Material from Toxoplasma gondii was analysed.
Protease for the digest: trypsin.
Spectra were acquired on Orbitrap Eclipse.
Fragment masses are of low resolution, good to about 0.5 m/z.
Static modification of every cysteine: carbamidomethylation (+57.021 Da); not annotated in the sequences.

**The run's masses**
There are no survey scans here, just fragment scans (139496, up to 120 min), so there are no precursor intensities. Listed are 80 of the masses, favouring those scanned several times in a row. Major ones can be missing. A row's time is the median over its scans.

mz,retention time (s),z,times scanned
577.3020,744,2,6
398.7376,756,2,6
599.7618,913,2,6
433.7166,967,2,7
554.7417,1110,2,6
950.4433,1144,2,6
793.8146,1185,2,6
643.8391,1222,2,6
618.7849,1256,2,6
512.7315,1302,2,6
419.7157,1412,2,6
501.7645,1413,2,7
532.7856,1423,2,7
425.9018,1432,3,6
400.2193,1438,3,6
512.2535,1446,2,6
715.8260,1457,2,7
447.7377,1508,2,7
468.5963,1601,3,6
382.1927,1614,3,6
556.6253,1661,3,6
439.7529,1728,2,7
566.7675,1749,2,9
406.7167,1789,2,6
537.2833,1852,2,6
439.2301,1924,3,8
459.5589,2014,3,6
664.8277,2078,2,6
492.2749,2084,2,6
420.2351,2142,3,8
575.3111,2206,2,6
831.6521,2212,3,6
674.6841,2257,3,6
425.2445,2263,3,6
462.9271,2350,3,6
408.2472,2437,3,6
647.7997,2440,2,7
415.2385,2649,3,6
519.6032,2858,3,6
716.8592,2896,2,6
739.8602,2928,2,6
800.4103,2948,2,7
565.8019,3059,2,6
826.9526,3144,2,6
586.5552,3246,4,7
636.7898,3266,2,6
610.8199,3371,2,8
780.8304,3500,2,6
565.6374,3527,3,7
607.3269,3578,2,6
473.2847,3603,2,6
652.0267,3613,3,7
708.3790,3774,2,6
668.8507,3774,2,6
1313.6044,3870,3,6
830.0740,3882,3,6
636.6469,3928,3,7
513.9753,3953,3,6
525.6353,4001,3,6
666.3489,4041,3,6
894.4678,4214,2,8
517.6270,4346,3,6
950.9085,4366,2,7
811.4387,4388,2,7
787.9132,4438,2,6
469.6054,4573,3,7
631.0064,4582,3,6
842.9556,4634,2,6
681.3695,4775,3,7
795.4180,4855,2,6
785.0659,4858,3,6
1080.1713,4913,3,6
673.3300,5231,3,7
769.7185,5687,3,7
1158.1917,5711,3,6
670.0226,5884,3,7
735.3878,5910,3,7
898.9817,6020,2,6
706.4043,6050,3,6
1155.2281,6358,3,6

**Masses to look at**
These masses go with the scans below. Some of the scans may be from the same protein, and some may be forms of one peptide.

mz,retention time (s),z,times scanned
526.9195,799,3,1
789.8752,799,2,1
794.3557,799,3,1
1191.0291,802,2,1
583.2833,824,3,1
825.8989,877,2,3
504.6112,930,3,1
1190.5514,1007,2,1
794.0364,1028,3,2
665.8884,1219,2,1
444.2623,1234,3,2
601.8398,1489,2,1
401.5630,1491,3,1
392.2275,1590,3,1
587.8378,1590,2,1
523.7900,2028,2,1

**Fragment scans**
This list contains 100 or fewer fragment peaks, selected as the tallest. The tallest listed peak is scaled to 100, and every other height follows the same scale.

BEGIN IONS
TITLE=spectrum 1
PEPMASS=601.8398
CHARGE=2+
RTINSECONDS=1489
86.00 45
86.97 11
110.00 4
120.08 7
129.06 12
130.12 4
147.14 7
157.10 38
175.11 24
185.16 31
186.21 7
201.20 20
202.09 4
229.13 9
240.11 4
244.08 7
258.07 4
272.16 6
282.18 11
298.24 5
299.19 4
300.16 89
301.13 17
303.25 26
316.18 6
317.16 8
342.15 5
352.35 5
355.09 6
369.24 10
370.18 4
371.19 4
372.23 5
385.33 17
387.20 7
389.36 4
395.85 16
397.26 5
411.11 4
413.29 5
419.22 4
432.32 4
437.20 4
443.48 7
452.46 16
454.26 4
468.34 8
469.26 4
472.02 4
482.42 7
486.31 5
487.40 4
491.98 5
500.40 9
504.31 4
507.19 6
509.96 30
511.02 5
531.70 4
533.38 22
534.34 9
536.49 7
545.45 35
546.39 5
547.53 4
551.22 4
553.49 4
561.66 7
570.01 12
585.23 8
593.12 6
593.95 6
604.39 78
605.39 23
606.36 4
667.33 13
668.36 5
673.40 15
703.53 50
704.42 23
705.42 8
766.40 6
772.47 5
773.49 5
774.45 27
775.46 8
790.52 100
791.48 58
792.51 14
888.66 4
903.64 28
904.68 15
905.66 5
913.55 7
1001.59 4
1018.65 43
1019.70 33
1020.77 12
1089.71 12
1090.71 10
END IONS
Assignments:
- 175.11: y1
- 303.25: y2
- 432.32: y3
- 533.38: y4
- 604.39: y5
- 703.53: y6
- 790.52: y7
- 395.85: y7++
- 903.64: y8
- 452.46: y8++
- 1018.65: y9
- 509.96: y9++
- 1089.71: y10
- 545.45: y10++
- 185.16: b2
- 300.16: b3
- 413.29: b4
- 500.40: b5
- 772.47: y7-H2O
- 773.49: y7-NH3
- 1001.59: y9-NH3
- 282.18: b3-H2O
- 482.42: b5-H2O
- 157.10: a2
- 272.16: a3
- 385.33: a4
- 534.34: y4 iso1
- 605.39: y5 iso1
- 704.42: y6 iso1
- 791.48: y7 iso1
- 904.68: y8 iso1
- 1019.70: y9 iso1
- 1090.71: y10 iso1
Sequence: LADLSVATEKR (almost certain, 99%)
Source protein: G protein gamma domain-containing protein (TGRH88_005250, A0A7J6KFX7)

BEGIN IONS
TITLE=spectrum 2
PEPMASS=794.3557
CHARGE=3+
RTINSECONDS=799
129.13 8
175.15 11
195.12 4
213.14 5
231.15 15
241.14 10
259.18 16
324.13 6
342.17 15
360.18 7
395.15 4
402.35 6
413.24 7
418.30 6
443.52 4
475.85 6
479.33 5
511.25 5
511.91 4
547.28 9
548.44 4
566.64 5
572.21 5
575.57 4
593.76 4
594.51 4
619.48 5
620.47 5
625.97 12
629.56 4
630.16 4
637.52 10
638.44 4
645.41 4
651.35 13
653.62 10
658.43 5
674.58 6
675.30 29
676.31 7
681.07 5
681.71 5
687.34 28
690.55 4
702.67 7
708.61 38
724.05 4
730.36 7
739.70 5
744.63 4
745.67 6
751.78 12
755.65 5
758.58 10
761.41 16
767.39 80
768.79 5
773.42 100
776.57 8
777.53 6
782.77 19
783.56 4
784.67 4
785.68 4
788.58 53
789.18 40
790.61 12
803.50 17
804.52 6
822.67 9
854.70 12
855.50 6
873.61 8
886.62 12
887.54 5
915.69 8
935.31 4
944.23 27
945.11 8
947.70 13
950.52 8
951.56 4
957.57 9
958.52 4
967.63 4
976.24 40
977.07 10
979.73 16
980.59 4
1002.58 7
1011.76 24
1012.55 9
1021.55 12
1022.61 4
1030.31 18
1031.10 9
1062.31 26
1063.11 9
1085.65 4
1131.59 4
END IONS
Assignments:
- 175.15: y1
- 418.30: y3
- 547.28: y4
- 675.30: y5
- 803.50: y6
- 950.52: y7
- 1021.55: y8
- 625.97: y10++
- 690.55: y11++
- 790.61: y13++
- 854.70: y14++
- 947.70: y16++
- 976.24: y17++
- 651.35: y17+++
- 1011.76: y18++
- 1062.31: y19++
- 708.61: y19+++
- 751.78: y20+++
- 259.18: b2
- 360.18: b3
- 241.14: b2-H2O
- 342.17: b3-H2O
- 413.24: b4-H2O
- 231.15: a2
- 788.58: parent-H2O+++
- 548.44: y4 iso1
- 676.31: y5 iso1
- 804.52: y6 iso1
- 951.56: y7 iso1
- 1022.61: y8 iso1
Sequence: EETAGGEKAEETQAM[Oxidation]KQENER (almost certain, 99%)
Source protein: G protein gamma domain-containing protein (TGRH88_005250, A0A7J6KFX7)

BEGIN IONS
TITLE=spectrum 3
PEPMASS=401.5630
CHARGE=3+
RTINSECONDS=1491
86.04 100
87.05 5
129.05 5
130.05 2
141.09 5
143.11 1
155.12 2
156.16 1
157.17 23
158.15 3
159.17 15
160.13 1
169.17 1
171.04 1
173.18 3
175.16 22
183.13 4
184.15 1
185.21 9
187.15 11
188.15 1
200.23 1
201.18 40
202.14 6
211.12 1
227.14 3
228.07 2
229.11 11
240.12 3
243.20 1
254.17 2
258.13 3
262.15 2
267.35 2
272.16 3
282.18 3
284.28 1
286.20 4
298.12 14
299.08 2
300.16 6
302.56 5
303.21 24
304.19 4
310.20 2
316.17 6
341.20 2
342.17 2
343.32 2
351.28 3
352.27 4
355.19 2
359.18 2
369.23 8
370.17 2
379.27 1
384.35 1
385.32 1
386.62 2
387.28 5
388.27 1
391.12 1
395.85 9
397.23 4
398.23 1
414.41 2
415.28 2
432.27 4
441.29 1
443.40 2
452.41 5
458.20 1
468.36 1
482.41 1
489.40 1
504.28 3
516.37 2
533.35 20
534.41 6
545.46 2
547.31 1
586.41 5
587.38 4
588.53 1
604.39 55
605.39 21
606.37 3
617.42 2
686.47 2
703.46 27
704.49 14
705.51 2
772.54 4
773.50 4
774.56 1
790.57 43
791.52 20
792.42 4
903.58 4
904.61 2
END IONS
Same neutral mass as scan 1, in a different charge state and at about the same time. Shared peaks include that scan's y3, y4, y5, y6, y7, y8, y8++ and y10++.
Assignments:
- 175.16: y1
- 303.21: y2
- 432.27: y3
- 533.35: y4
- 604.39: y5
- 703.46: y6
- 352.27: y6++
- 790.57: y7
- 903.58: y8
- 452.41: y8++
- 545.46: y10++
- 185.21: b2
- 300.16: b3
- 286.20: y2-NH3
- 586.41: y5-H2O
- 686.47: y6-NH3
- 282.18: b3-H2O
- 272.16: a3
- 157.17: a2 or y1-H2O
- 86.04: L/I immonium
- 534.41: y4 iso1
- 605.39: y5 iso1
- 704.49: y6 iso1
- 791.52: y7 iso1
- 904.61: y8 iso1
Sequence: LADLSVATEKR (almost certain, 99%)
Source protein: G protein gamma domain-containing protein (TGRH88_005250, A0A7J6KFX7)

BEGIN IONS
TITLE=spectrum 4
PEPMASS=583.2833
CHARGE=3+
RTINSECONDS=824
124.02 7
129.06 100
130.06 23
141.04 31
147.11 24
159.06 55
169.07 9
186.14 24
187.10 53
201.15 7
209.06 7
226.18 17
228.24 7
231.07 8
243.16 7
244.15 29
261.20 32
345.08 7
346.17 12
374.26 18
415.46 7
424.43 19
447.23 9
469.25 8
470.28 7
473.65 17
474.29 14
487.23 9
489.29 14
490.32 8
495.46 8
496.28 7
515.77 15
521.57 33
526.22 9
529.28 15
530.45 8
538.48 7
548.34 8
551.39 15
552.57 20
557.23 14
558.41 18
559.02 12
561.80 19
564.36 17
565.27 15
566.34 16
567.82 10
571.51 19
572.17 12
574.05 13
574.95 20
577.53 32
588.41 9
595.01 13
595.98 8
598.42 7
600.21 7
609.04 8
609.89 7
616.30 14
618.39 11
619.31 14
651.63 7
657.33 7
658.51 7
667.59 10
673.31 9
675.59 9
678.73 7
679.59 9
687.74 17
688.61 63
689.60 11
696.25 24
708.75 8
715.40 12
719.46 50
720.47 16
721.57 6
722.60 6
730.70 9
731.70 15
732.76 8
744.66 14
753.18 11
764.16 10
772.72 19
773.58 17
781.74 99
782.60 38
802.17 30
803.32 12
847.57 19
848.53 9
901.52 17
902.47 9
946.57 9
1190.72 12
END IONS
Assignments:
- 147.11: y1
- 261.20: y2
- 374.26: y3
- 489.29: y4
- 618.39: y5
- 719.46: y6
- 847.57: y7
- 424.43: y7++
- 946.57: y8
- 538.48: y9++
- 1190.72: y10
- 688.61: y12++
- 753.18: y13++
- 781.74: y14++
- 521.57: y14+++
- 187.10: b2
- 244.15: b3
- 673.31: b7
- 901.52: b9
- 687.74: b13++
- 129.06: y1-H2O
- 243.16: y2-H2O
- 169.07: b2-H2O
- 159.06: a2
- 577.53: parent-H2O+++
- 720.47: y6 iso1
- 848.53: y7 iso1
- 902.47: b9 iso1
Sequence: GEGEGKDEVKTEDINK (almost certain, 99%)
Source protein: G protein gamma domain-containing protein (TGRH88_005250, A0A7J6KFX7)

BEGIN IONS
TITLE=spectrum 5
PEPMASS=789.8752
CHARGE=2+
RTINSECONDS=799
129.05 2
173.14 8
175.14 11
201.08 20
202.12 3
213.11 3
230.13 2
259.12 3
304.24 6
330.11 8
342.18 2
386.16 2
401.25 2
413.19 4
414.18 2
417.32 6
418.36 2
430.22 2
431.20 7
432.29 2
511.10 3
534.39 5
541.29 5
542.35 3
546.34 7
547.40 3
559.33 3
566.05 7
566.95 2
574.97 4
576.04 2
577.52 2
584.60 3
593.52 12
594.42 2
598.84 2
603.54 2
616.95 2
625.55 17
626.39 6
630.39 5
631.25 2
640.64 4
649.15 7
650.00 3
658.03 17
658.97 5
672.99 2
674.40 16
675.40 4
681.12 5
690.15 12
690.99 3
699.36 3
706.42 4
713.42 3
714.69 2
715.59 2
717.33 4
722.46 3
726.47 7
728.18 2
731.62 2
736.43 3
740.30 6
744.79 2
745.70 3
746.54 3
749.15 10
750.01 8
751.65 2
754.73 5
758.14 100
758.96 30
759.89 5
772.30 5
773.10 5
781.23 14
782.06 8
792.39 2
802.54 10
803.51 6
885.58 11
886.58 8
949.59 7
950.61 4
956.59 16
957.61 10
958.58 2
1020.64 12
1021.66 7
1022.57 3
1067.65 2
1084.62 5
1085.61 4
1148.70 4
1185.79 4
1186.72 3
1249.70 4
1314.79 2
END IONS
Assignments:
- 175.14: y1
- 304.24: y2
- 417.32: y3
- 546.34: y4
- 674.40: y5
- 802.54: y6
- 949.59: y7
- 1020.64: y8
- 1148.70: y9
- 1249.70: y10
- 625.55: y10++
- 690.15: y11++
- 201.08: b2
- 330.11: b3
- 431.20: b4
- 559.33: b5
- 630.39: b6
- 413.19: b4-H2O
- 541.29: b5-H2O
- 173.14: a2
- 781.23: parent-H2O++
- 418.36: y3 iso1
- 432.29: b4 iso1
- 547.40: y4 iso1
- 631.25: b6 iso1
- 675.40: y5 iso1
- 803.51: y6 iso1
- 950.61: y7 iso1
- 1021.66: y8 iso1
Sequence: AEETQAM[Oxidation]KQEIER (almost certain, 99%)
Source protein: G protein gamma domain-containing protein (TGRH88_005250, A0A7J6KFX7)

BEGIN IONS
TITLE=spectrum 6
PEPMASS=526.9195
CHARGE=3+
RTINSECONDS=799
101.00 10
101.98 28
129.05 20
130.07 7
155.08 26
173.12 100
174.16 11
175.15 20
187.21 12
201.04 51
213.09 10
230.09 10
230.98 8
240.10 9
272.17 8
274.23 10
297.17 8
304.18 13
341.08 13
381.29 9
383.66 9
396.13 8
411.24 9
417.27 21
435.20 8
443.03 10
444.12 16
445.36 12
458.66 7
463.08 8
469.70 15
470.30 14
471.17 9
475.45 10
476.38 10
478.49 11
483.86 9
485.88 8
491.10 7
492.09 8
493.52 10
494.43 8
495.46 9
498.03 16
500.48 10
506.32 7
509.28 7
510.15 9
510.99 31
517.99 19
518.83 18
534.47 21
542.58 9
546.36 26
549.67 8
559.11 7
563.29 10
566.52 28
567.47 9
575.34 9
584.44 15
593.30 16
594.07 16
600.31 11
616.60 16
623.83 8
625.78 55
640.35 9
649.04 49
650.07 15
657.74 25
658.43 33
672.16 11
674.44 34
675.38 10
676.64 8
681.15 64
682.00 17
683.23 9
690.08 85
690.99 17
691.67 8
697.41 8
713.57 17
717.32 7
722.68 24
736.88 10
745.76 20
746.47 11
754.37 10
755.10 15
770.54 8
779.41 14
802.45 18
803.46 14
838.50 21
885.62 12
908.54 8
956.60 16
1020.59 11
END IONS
The same neutral mass as scan 5, in a different charge state and at about the same time. The peaks in common include that scan's y2, y3, y4, y5, y6, y8, y10++ and y11++.
Assignments:
- 175.15: y1
- 304.18: y2
- 417.27: y3
- 546.36: y4
- 674.44: y5
- 802.45: y6
- 475.45: y7++
- 1020.59: y8
- 510.99: y8++
- 625.78: y10++
- 690.08: y11++
- 754.37: y12++
- 201.04: b2
- 559.11: b5
- 173.12: a2
- 675.38: y5 iso1
Sequence: AEETQAM[Oxidation]KQEIER (almost certain, 99%)
Source protein: G protein gamma domain-containing protein (TGRH88_005250, A0A7J6KFX7)

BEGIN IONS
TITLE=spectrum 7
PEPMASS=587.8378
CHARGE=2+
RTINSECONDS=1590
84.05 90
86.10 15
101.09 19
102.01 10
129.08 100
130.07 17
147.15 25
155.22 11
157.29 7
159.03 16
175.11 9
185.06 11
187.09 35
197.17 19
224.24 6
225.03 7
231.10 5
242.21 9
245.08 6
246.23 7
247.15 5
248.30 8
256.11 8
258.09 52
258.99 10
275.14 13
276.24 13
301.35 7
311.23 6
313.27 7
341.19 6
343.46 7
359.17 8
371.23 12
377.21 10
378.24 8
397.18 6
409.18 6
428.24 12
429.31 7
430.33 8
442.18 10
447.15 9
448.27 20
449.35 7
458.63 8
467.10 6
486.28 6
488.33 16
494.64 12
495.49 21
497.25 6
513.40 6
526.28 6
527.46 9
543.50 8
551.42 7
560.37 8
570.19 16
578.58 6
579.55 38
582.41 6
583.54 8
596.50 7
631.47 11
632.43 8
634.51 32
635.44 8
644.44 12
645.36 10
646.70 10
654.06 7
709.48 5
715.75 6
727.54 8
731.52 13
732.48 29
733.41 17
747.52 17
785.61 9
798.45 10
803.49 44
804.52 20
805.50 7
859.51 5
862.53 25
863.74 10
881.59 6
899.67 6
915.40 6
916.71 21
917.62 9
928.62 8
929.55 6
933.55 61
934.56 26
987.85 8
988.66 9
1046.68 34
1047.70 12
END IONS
Assignments:
- 147.15: y1
- 276.24: y2
- 377.21: y3
- 448.27: y4
- 634.51: y6
- 747.52: y7
- 862.53: y8
- 933.55: y9
- 1046.68: y10
- 242.21: b2
- 313.27: b3
- 428.24: b4
- 727.54: b7
- 798.45: b8
- 899.67: b9
- 129.08: y1-H2O
- 359.17: y3-H2O
- 430.33: y4-H2O
- 224.24: b2-H2O
- 709.48: b7-H2O
- 881.59: b9-H2O
- 101.09: a1
- 513.40: a5
- 86.10: L/I immonium
- 449.35: y4 iso1
- 635.44: y6 iso1
- 934.56: y9 iso1
- 1047.70: y10 iso1
Sequence: KLADLSVATEK (almost certain, 99%)
Source protein: G protein gamma domain-containing protein (TGRH88_005250, A0A7J6KFX7)

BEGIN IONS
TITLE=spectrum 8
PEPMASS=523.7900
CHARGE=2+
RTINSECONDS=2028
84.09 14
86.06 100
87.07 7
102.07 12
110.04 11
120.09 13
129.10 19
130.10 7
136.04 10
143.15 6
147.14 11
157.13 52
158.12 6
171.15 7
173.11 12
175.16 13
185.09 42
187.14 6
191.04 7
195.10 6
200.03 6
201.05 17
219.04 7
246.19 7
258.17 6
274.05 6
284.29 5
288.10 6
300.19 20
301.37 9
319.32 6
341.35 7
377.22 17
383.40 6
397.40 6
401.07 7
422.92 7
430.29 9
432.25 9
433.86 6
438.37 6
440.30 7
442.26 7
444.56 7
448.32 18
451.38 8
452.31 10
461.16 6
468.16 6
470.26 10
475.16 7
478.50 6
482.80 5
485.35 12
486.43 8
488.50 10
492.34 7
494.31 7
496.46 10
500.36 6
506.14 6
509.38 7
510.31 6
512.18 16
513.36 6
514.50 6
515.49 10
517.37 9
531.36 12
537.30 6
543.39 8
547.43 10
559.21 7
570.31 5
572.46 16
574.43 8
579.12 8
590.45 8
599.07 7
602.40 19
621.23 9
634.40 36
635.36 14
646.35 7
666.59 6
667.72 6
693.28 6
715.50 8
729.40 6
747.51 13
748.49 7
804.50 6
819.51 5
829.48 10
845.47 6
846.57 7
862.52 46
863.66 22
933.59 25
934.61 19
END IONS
Relative to scan 7, this peptide measures about 128.10 Da lighter. The peaks in common include scan 7's y1, y3, y4, y6, y7, y8 and y9. Moved by the same mass: scan 7's b3 to 185.09 (b2 here), b4 to 300.19 (b3 here).
Assignments:
- 147.14: y1
- 377.22: y3
- 448.32: y4
- 547.43: y5
- 634.40: y6
- 747.51: y7
- 862.52: y8
- 933.59: y9
- 185.09: b2
- 300.19: b3
- 500.36: b5
- 129.10: y1-H2O
- 258.17: y2-H2O
- 430.29: y4-H2O
- 729.40: y7-H2O
- 845.47: y8-NH3
- 157.13: a2
- 635.36: y6 iso1
- 748.49: y7 iso1
- 863.66: y8 iso1
- 934.61: y9 iso1
Sequence: LADLSVATEK (almost certain, 99%)
Source protein: G protein gamma domain-containing protein (TGRH88_005250, A0A7J6KFX7)

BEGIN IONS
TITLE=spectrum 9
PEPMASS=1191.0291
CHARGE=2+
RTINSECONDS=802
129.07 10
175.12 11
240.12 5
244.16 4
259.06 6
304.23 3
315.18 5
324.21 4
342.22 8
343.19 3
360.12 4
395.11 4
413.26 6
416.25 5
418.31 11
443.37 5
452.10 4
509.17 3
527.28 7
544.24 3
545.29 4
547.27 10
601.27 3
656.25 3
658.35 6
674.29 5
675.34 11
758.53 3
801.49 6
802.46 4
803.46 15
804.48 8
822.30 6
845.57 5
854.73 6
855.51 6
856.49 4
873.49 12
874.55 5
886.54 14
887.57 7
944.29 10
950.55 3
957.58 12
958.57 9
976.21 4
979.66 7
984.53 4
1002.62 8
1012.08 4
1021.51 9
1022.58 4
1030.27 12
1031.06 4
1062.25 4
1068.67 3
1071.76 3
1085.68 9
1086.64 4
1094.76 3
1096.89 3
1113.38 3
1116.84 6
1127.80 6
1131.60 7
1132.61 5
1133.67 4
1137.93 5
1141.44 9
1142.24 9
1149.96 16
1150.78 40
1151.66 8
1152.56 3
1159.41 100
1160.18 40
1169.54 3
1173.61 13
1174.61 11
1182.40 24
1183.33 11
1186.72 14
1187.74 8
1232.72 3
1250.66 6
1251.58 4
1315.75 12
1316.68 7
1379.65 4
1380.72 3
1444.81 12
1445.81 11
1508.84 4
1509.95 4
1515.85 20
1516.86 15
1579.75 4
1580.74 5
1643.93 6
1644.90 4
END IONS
The same neutral mass as scan 2, in a different charge state and at about the same time. Recurring here: scan 2's b3, y1, y3, y4, y5, y6, y7 and y8.
Assignments:
- 175.12: y1
- 304.23: y2
- 418.31: y3
- 547.27: y4
- 675.34: y5
- 803.46: y6
- 950.55: y7
- 1021.51: y8
- 1250.66: y10
- 1379.65: y11
- 1508.84: y12
- 1579.75: y13
- 259.06: b2
- 360.12: b3
- 545.29: b6
- 674.29: b7
- 802.46: b8
- 873.49: b9
- 658.35: y5-NH3
- 342.22: b3-H2O
- 413.26: b4-H2O
- 527.28: b6-H2O
- 656.25: b7-H2O
- 855.51: b9-H2O
- 984.53: b10-H2O
- 1182.40: parent-H2O++
- 804.48: y6 iso1
- 874.55: b9 iso1
- 1022.58: y8 iso1
- 1251.58: y10 iso1
- 1380.72: y11 iso1
- 1509.95: y12 iso1
- 1580.74: y13 iso1
Sequence: EETAGGEKAEETQAM[Oxidation]KQENER (almost certain, 99%)
Source protein: G protein gamma domain-containing protein (TGRH88_005250, A0A7J6KFX7)

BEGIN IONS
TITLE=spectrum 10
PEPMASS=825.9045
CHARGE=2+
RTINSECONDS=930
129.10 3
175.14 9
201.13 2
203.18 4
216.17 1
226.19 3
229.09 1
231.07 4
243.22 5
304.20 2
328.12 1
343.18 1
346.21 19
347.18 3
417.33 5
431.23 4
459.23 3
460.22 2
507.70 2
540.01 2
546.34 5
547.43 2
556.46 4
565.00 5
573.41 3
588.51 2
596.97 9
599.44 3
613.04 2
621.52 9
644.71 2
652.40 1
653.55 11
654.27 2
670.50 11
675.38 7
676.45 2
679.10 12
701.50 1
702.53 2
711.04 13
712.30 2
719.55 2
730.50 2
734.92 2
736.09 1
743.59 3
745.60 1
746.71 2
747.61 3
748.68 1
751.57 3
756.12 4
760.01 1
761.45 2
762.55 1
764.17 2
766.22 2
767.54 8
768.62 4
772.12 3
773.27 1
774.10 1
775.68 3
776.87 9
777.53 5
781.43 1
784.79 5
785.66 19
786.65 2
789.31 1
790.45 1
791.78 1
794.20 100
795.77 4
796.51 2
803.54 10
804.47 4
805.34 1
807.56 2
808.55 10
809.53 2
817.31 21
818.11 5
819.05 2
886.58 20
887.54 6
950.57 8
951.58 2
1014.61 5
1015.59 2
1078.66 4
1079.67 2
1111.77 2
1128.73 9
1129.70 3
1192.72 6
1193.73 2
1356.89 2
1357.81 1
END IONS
Assignments:
- 175.14: y1
- 417.33: y3
- 546.34: y4
- 675.38: y5
- 803.54: y6
- 950.57: y7
- 1078.66: y8
- 1192.72: y9
- 596.97: y9++
- 653.55: y10++
- 711.04: y11++
- 775.68: y12++
- 231.07: b2
- 346.21: b3
- 459.23: b4
- 573.41: b5
- 203.18: a2
- 431.23: a4
- 817.31: parent-H2O++
- 547.43: y4 iso1
- 676.45: y5 iso1
- 804.47: y6 iso1
- 951.58: y7 iso1
- 1079.67: y8 iso1
- 1193.73: y9 iso1
Sequence: TEDINKM[Oxidation]KEEIER (almost certain, 99%)
Source protein: G protein gamma domain-containing protein (TGRH88_005250, A0A7J6KFX7)

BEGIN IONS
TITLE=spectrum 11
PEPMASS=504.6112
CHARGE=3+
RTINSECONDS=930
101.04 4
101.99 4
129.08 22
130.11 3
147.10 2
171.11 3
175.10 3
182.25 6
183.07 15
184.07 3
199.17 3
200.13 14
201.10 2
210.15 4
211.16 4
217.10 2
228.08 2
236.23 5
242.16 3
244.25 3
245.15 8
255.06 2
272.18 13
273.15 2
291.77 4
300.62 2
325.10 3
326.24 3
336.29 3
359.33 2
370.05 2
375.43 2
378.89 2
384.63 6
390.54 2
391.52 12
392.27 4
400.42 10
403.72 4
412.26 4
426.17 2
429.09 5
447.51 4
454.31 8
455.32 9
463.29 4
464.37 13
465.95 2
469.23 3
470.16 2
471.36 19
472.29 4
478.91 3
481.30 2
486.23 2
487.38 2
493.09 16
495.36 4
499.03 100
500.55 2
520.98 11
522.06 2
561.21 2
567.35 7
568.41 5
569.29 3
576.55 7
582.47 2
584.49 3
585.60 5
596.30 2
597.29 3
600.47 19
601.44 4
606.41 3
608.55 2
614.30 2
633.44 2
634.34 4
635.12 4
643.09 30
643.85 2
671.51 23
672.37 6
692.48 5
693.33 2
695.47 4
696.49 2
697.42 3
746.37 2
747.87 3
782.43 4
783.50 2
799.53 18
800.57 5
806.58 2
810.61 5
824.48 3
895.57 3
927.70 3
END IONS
Assignments:
- 272.18: y2
- 400.42: y3
- 471.36: y4
- 600.47: y5
- 671.51: y6
- 336.29: y6++
- 799.53: y7
- 927.70: y8
- 464.37: y8++
- 520.98: y9++
- 643.09: y11++
- 692.48: y12++
- 582.47: y5-H2O
- 391.52: y7-H2O++
- 326.24: b3-NH3
- 455.32: b4-NH3
- 567.35: b5-H2O
- 499.03: parent-H2O+++
- 601.44: y5 iso1
- 672.37: y6 iso1
- 800.57: y7 iso1
Sequence: QVDELKQAEAKPR (almost certain, 99%)
Source protein: G protein gamma domain-containing protein (TGRH88_005250, A0A7J6KFX7)

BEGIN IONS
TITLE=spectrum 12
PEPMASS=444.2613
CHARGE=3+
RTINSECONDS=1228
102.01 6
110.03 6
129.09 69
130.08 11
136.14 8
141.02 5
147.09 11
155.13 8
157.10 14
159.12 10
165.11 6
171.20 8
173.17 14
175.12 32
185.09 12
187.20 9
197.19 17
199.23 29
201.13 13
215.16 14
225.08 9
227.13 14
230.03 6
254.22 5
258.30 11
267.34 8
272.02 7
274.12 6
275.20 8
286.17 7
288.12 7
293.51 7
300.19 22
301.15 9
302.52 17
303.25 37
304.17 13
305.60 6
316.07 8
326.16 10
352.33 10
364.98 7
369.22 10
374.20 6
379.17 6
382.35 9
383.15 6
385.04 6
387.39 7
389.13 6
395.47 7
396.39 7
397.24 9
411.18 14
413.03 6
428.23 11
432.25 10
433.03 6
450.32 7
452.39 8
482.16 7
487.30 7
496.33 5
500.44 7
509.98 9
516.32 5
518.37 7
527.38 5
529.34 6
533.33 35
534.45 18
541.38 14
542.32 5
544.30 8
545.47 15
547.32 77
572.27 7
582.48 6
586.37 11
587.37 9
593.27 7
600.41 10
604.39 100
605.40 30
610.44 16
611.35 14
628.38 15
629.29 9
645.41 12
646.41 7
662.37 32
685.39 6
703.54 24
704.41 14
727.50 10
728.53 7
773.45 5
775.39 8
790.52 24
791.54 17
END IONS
Compared with scan 3, this peptide measures about 128.09 Da heavier. Shared peaks include that scan's y2, y3, y4, y5, y6++, y7, y8++ and y10++. Moved by the same mass: that scan's b3 to 428.23 (b4 here).
Assignments:
- 175.12: y1
- 303.25: y2
- 432.25: y3
- 533.33: y4
- 267.34: y4++
- 604.39: y5
- 352.33: y6++
- 790.52: y7
- 452.39: y8++
- 509.98: y9++
- 545.47: y10++
- 428.23: b4
- 541.38: b5
- 628.38: b6
- 727.50: b7
- 450.32: b9++
- 516.32: y4-NH3
- 586.37: y5-H2O
- 157.10: y1-H2O or b3++
- 542.32: b5 iso1
- 605.40: y5 iso1
Sequence: KLADLSVATEKR (almost certain, 99%)
Source protein: G protein gamma domain-containing protein (TGRH88_005250, A0A7J6KFX7)

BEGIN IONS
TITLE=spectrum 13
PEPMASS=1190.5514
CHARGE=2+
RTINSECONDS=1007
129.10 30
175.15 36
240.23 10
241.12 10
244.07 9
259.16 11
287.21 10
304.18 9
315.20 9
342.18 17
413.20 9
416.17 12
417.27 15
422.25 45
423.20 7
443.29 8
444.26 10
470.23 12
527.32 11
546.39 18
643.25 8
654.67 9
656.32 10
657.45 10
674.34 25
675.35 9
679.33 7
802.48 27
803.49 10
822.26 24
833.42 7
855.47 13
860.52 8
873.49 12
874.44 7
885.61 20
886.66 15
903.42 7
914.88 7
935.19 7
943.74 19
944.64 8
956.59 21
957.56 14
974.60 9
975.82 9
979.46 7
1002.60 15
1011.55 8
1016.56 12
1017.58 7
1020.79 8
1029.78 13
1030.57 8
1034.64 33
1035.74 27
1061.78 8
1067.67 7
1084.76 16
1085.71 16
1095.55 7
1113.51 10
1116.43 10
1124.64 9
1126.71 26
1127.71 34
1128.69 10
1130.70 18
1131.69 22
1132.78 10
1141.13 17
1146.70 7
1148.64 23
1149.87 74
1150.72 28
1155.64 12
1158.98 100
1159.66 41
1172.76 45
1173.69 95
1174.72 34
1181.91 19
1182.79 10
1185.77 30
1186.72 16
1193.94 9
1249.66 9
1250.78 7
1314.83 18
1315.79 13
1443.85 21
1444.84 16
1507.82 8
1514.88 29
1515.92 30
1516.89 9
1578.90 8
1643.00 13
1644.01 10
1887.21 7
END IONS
Compared with scan 6, this peptide measures about 801.35 Da heavier. The peaks in common include scan 6's y1, y2, y3 and y4.
Assignments:
- 175.15: y1
- 304.18: y2
- 417.27: y3
- 546.39: y4
- 1148.64: y9
- 1249.66: y10
- 1507.82: y12
- 1578.90: y13
- 1061.78: y19++
- 259.16: b2
- 873.49: b9
- 287.21: y2-NH3
- 657.45: y5-NH3
- 1130.70: y9-H2O
- 241.12: b2-H2O
- 342.18: b3-H2O
- 413.20: b4-H2O
- 470.23: b5-H2O
- 527.32: b6-H2O
- 656.32: b7-H2O
- 855.47: b9-H2O
- 1113.51: b11-H2O
- 674.34: b7 or y5
- 802.48: y6 or b8
- 1002.60: y8-H2O or b10
- 1131.69: y9-NH3 or b11
- 874.44: b9 iso1
- 1250.78: y10 iso1
Sequence: EETAGGEKAEETQAM[Oxidation]KQEIER (almost certain, 99%)
Source protein: G protein gamma domain-containing protein (TGRH88_005250, A0A7J6KFX7)

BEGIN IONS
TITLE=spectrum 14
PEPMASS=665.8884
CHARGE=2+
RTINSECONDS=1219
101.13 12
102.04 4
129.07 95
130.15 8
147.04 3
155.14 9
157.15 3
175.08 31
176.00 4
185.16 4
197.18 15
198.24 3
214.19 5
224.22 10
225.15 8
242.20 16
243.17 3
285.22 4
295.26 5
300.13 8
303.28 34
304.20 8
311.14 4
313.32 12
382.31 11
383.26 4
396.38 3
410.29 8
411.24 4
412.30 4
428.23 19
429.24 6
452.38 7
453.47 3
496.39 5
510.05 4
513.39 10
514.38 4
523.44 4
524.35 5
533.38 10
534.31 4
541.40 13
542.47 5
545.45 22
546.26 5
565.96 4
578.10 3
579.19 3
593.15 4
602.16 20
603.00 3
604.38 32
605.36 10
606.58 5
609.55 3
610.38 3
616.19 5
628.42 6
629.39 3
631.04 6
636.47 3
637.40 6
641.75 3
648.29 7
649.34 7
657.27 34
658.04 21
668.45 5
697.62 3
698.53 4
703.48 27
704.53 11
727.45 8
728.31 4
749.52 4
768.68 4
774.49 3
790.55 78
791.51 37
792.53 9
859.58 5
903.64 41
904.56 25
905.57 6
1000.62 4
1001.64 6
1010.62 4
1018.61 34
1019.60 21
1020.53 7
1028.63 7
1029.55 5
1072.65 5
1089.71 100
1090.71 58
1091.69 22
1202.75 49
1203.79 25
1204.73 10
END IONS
Same neutral mass as scan 12, in a different charge state and at about the same time. Recurring here: scan 12's b6, b7, y1, y2, y4, y5, y7 and y10++.
Assignments:
- 175.08: y1
- 303.28: y2
- 533.38: y4
- 604.38: y5
- 703.48: y6
- 790.55: y7
- 903.64: y8
- 1018.61: y9
- 1089.71: y10
- 545.45: y10++
- 1202.75: y11
- 602.16: y11++
- 242.20: b2
- 313.32: b3
- 428.23: b4
- 541.40: b5
- 628.42: b6
- 727.45: b7
- 1028.63: b10
- 157.15: y1-H2O
- 1001.64: y9-NH3
- 1072.65: y10-NH3
- 224.22: b2-H2O
- 295.26: b3-H2O
- 410.29: b4-H2O
- 523.44: b5-H2O
- 524.35: b5-NH3
- 1010.62: b10-H2O
- 101.13: a1
- 214.19: a2
- 513.39: a5
- 657.27: parent-H2O++
- 429.24: b4 iso1
- 534.31: y4 iso1
- 542.47: b5 iso1
- 605.36: y5 iso1
- 629.39: b6 iso1
- 704.53: y6 iso1
- 728.31: b7 iso1
- 791.51: y7 iso1
- 904.56: y8 iso1
- 1019.60: y9 iso1
- 1029.55: b10 iso1
- 1090.71: y10 iso1
- 1203.79: y11 iso1
Sequence: KLADLSVATEKR (almost certain, 99%)
Source protein: G protein gamma domain-containing protein (TGRH88_005250, A0A7J6KFX7)

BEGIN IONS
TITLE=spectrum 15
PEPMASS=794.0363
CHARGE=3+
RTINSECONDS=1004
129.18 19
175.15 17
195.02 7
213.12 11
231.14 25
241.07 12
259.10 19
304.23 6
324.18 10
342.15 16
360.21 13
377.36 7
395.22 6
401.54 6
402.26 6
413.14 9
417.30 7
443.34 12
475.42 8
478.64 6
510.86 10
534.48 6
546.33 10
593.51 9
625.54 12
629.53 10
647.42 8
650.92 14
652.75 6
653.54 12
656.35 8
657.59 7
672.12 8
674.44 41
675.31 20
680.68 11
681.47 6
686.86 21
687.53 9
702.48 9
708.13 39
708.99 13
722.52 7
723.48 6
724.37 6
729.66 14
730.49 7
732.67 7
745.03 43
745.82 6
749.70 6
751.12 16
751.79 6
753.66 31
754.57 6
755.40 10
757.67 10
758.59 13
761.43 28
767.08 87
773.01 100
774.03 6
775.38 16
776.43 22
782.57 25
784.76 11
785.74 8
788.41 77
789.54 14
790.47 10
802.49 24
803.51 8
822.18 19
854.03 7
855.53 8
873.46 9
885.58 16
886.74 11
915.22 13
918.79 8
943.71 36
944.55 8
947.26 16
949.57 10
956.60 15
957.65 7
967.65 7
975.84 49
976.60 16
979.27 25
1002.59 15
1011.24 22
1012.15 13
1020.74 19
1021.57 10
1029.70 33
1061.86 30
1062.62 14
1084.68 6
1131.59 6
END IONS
The same neutral mass as scan 13, at another charge and at about the same time. Shared peaks include that scan's b2, b9, y1, y2, y3, y4 and y19++.
Assignments:
- 175.15: y1
- 304.23: y2
- 417.30: y3
- 546.33: y4
- 949.57: y7
- 475.42: y7++
- 1020.74: y8
- 510.86: y8++
- 625.54: y10++
- 918.79: y15++
- 947.26: y16++
- 975.84: y17++
- 650.92: y17+++
- 1011.24: y18++
- 1061.86: y19++
- 259.10: b2
- 360.21: b3
- 873.46: b9
- 241.07: b2-H2O
- 342.15: b3-H2O
- 855.53: b9-H2O
- 231.14: a2
- 674.44: y5 or b7
- 708.13: y19+++ or b14-NH3++
- 802.49: y6 or b8
- 1002.59: b10 or y8-H2O
- 788.41: parent-H2O+++
- 1021.57: y8 iso1
Sequence: EETAGGEKAEETQAM[Oxidation]KQEIER (almost certain, 99%)
Source protein: G protein gamma domain-containing protein (TGRH88_005250, A0A7J6KFX7)

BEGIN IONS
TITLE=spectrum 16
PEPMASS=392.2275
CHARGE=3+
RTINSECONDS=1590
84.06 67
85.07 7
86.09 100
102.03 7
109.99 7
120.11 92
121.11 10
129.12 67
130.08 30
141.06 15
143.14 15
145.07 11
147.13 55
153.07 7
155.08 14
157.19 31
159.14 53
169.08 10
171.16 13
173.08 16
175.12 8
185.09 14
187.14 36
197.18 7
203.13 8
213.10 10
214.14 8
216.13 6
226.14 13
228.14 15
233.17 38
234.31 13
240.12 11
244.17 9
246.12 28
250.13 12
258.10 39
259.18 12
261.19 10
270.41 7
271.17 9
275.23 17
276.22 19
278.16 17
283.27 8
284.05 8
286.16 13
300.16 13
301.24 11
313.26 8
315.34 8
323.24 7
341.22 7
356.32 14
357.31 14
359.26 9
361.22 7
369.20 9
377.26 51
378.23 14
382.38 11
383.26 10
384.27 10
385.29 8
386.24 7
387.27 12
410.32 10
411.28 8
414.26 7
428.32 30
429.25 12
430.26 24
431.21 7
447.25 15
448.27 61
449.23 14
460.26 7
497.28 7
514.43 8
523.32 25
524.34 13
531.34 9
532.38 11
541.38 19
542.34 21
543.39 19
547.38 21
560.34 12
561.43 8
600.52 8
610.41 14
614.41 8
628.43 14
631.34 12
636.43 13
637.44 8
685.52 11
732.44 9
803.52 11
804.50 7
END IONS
The same neutral mass as scan 7, in a different charge state and at about the same time. Shared peaks include that scan's b3, b4, y1, y2, y3 and y4.
Assignments:
- 147.13: y1
- 276.22: y2
- 377.26: y3
- 448.27: y4
- 547.38: y5
- 313.26: b3
- 157.19: b3++
- 428.32: b4
- 541.38: b5
- 271.17: b5++
- 628.43: b6
- 129.12: y1-H2O
- 359.26: y3-H2O
- 430.26: y4-H2O
- 410.32: b4-H2O
- 610.41: b6-H2O
- 86.09: L/I immonium
- 378.23: y3 iso1
- 449.23: y4 iso1
Sequence: KLADLSVATEK (almost certain, 99%)
Source protein: G protein gamma domain-containing protein (TGRH88_005250, A0A7J6KFX7)

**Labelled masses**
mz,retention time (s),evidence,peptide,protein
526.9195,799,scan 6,AEETQAM[Oxidation]KQEIER,G protein gamma domain-containing protein (A0A7J6KFX7)
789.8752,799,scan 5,AEETQAM[Oxidation]KQEIER,G protein gamma domain-containing protein (A0A7J6KFX7)
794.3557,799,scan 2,EETAGGEKAEETQAM[Oxidation]KQENER,G protein gamma domain-containing protein (A0A7J6KFX7)
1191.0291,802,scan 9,EETAGGEKAEETQAM[Oxidation]KQENER,G protein gamma domain-containing protein (A0A7J6KFX7)
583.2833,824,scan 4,GEGEGKDEVKTEDINK,G protein gamma domain-containing protein (A0A7J6KFX7)
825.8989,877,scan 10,TEDINKM[Oxidation]KEEIER,G protein gamma domain-containing protein (A0A7J6KFX7)
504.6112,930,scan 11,QVDELKQAEAKPR,G protein gamma domain-containing protein (A0A7J6KFX7)
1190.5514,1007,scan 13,EETAGGEKAEETQAM[Oxidation]KQEIER,G protein gamma domain-containing protein (A0A7J6KFX7)
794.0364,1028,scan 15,EETAGGEKAEETQAM[Oxidation]KQEIER,G protein gamma domain-containing protein (A0A7J6KFX7)
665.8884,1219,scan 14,KLADLSVATEKR,G protein gamma domain-containing protein (A0A7J6KFX7)
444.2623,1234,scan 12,KLADLSVATEKR,G protein gamma domain-containing protein (A0A7J6KFX7)
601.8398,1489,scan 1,LADLSVATEKR,G protein gamma domain-containing protein (A0A7J6KFX7)
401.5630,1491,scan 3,LADLSVATEKR,G protein gamma domain-containing protein (A0A7J6KFX7)
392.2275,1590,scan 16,KLADLSVATEK,G protein gamma domain-containing protein (A0A7J6KFX7)
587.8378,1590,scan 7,KLADLSVATEK,G protein gamma domain-containing protein (A0A7J6KFX7)
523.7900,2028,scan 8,LADLSVATEK,G protein gamma domain-containing protein (A0A7J6KFX7)

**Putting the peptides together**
- Scans 1, 2, 3, 4, 5, 6, 7, 8, 9, 10, 11, 12, 13, 14, 15 and 16: 10 peptides of G protein gamma domain-containing protein (TGRH88_005250, A0A7J6KFX7). These scans cover residues 1886-1898, 1946-1968, 1991-2011, 2022-2033 and 2249-2269 of its 3402 residues.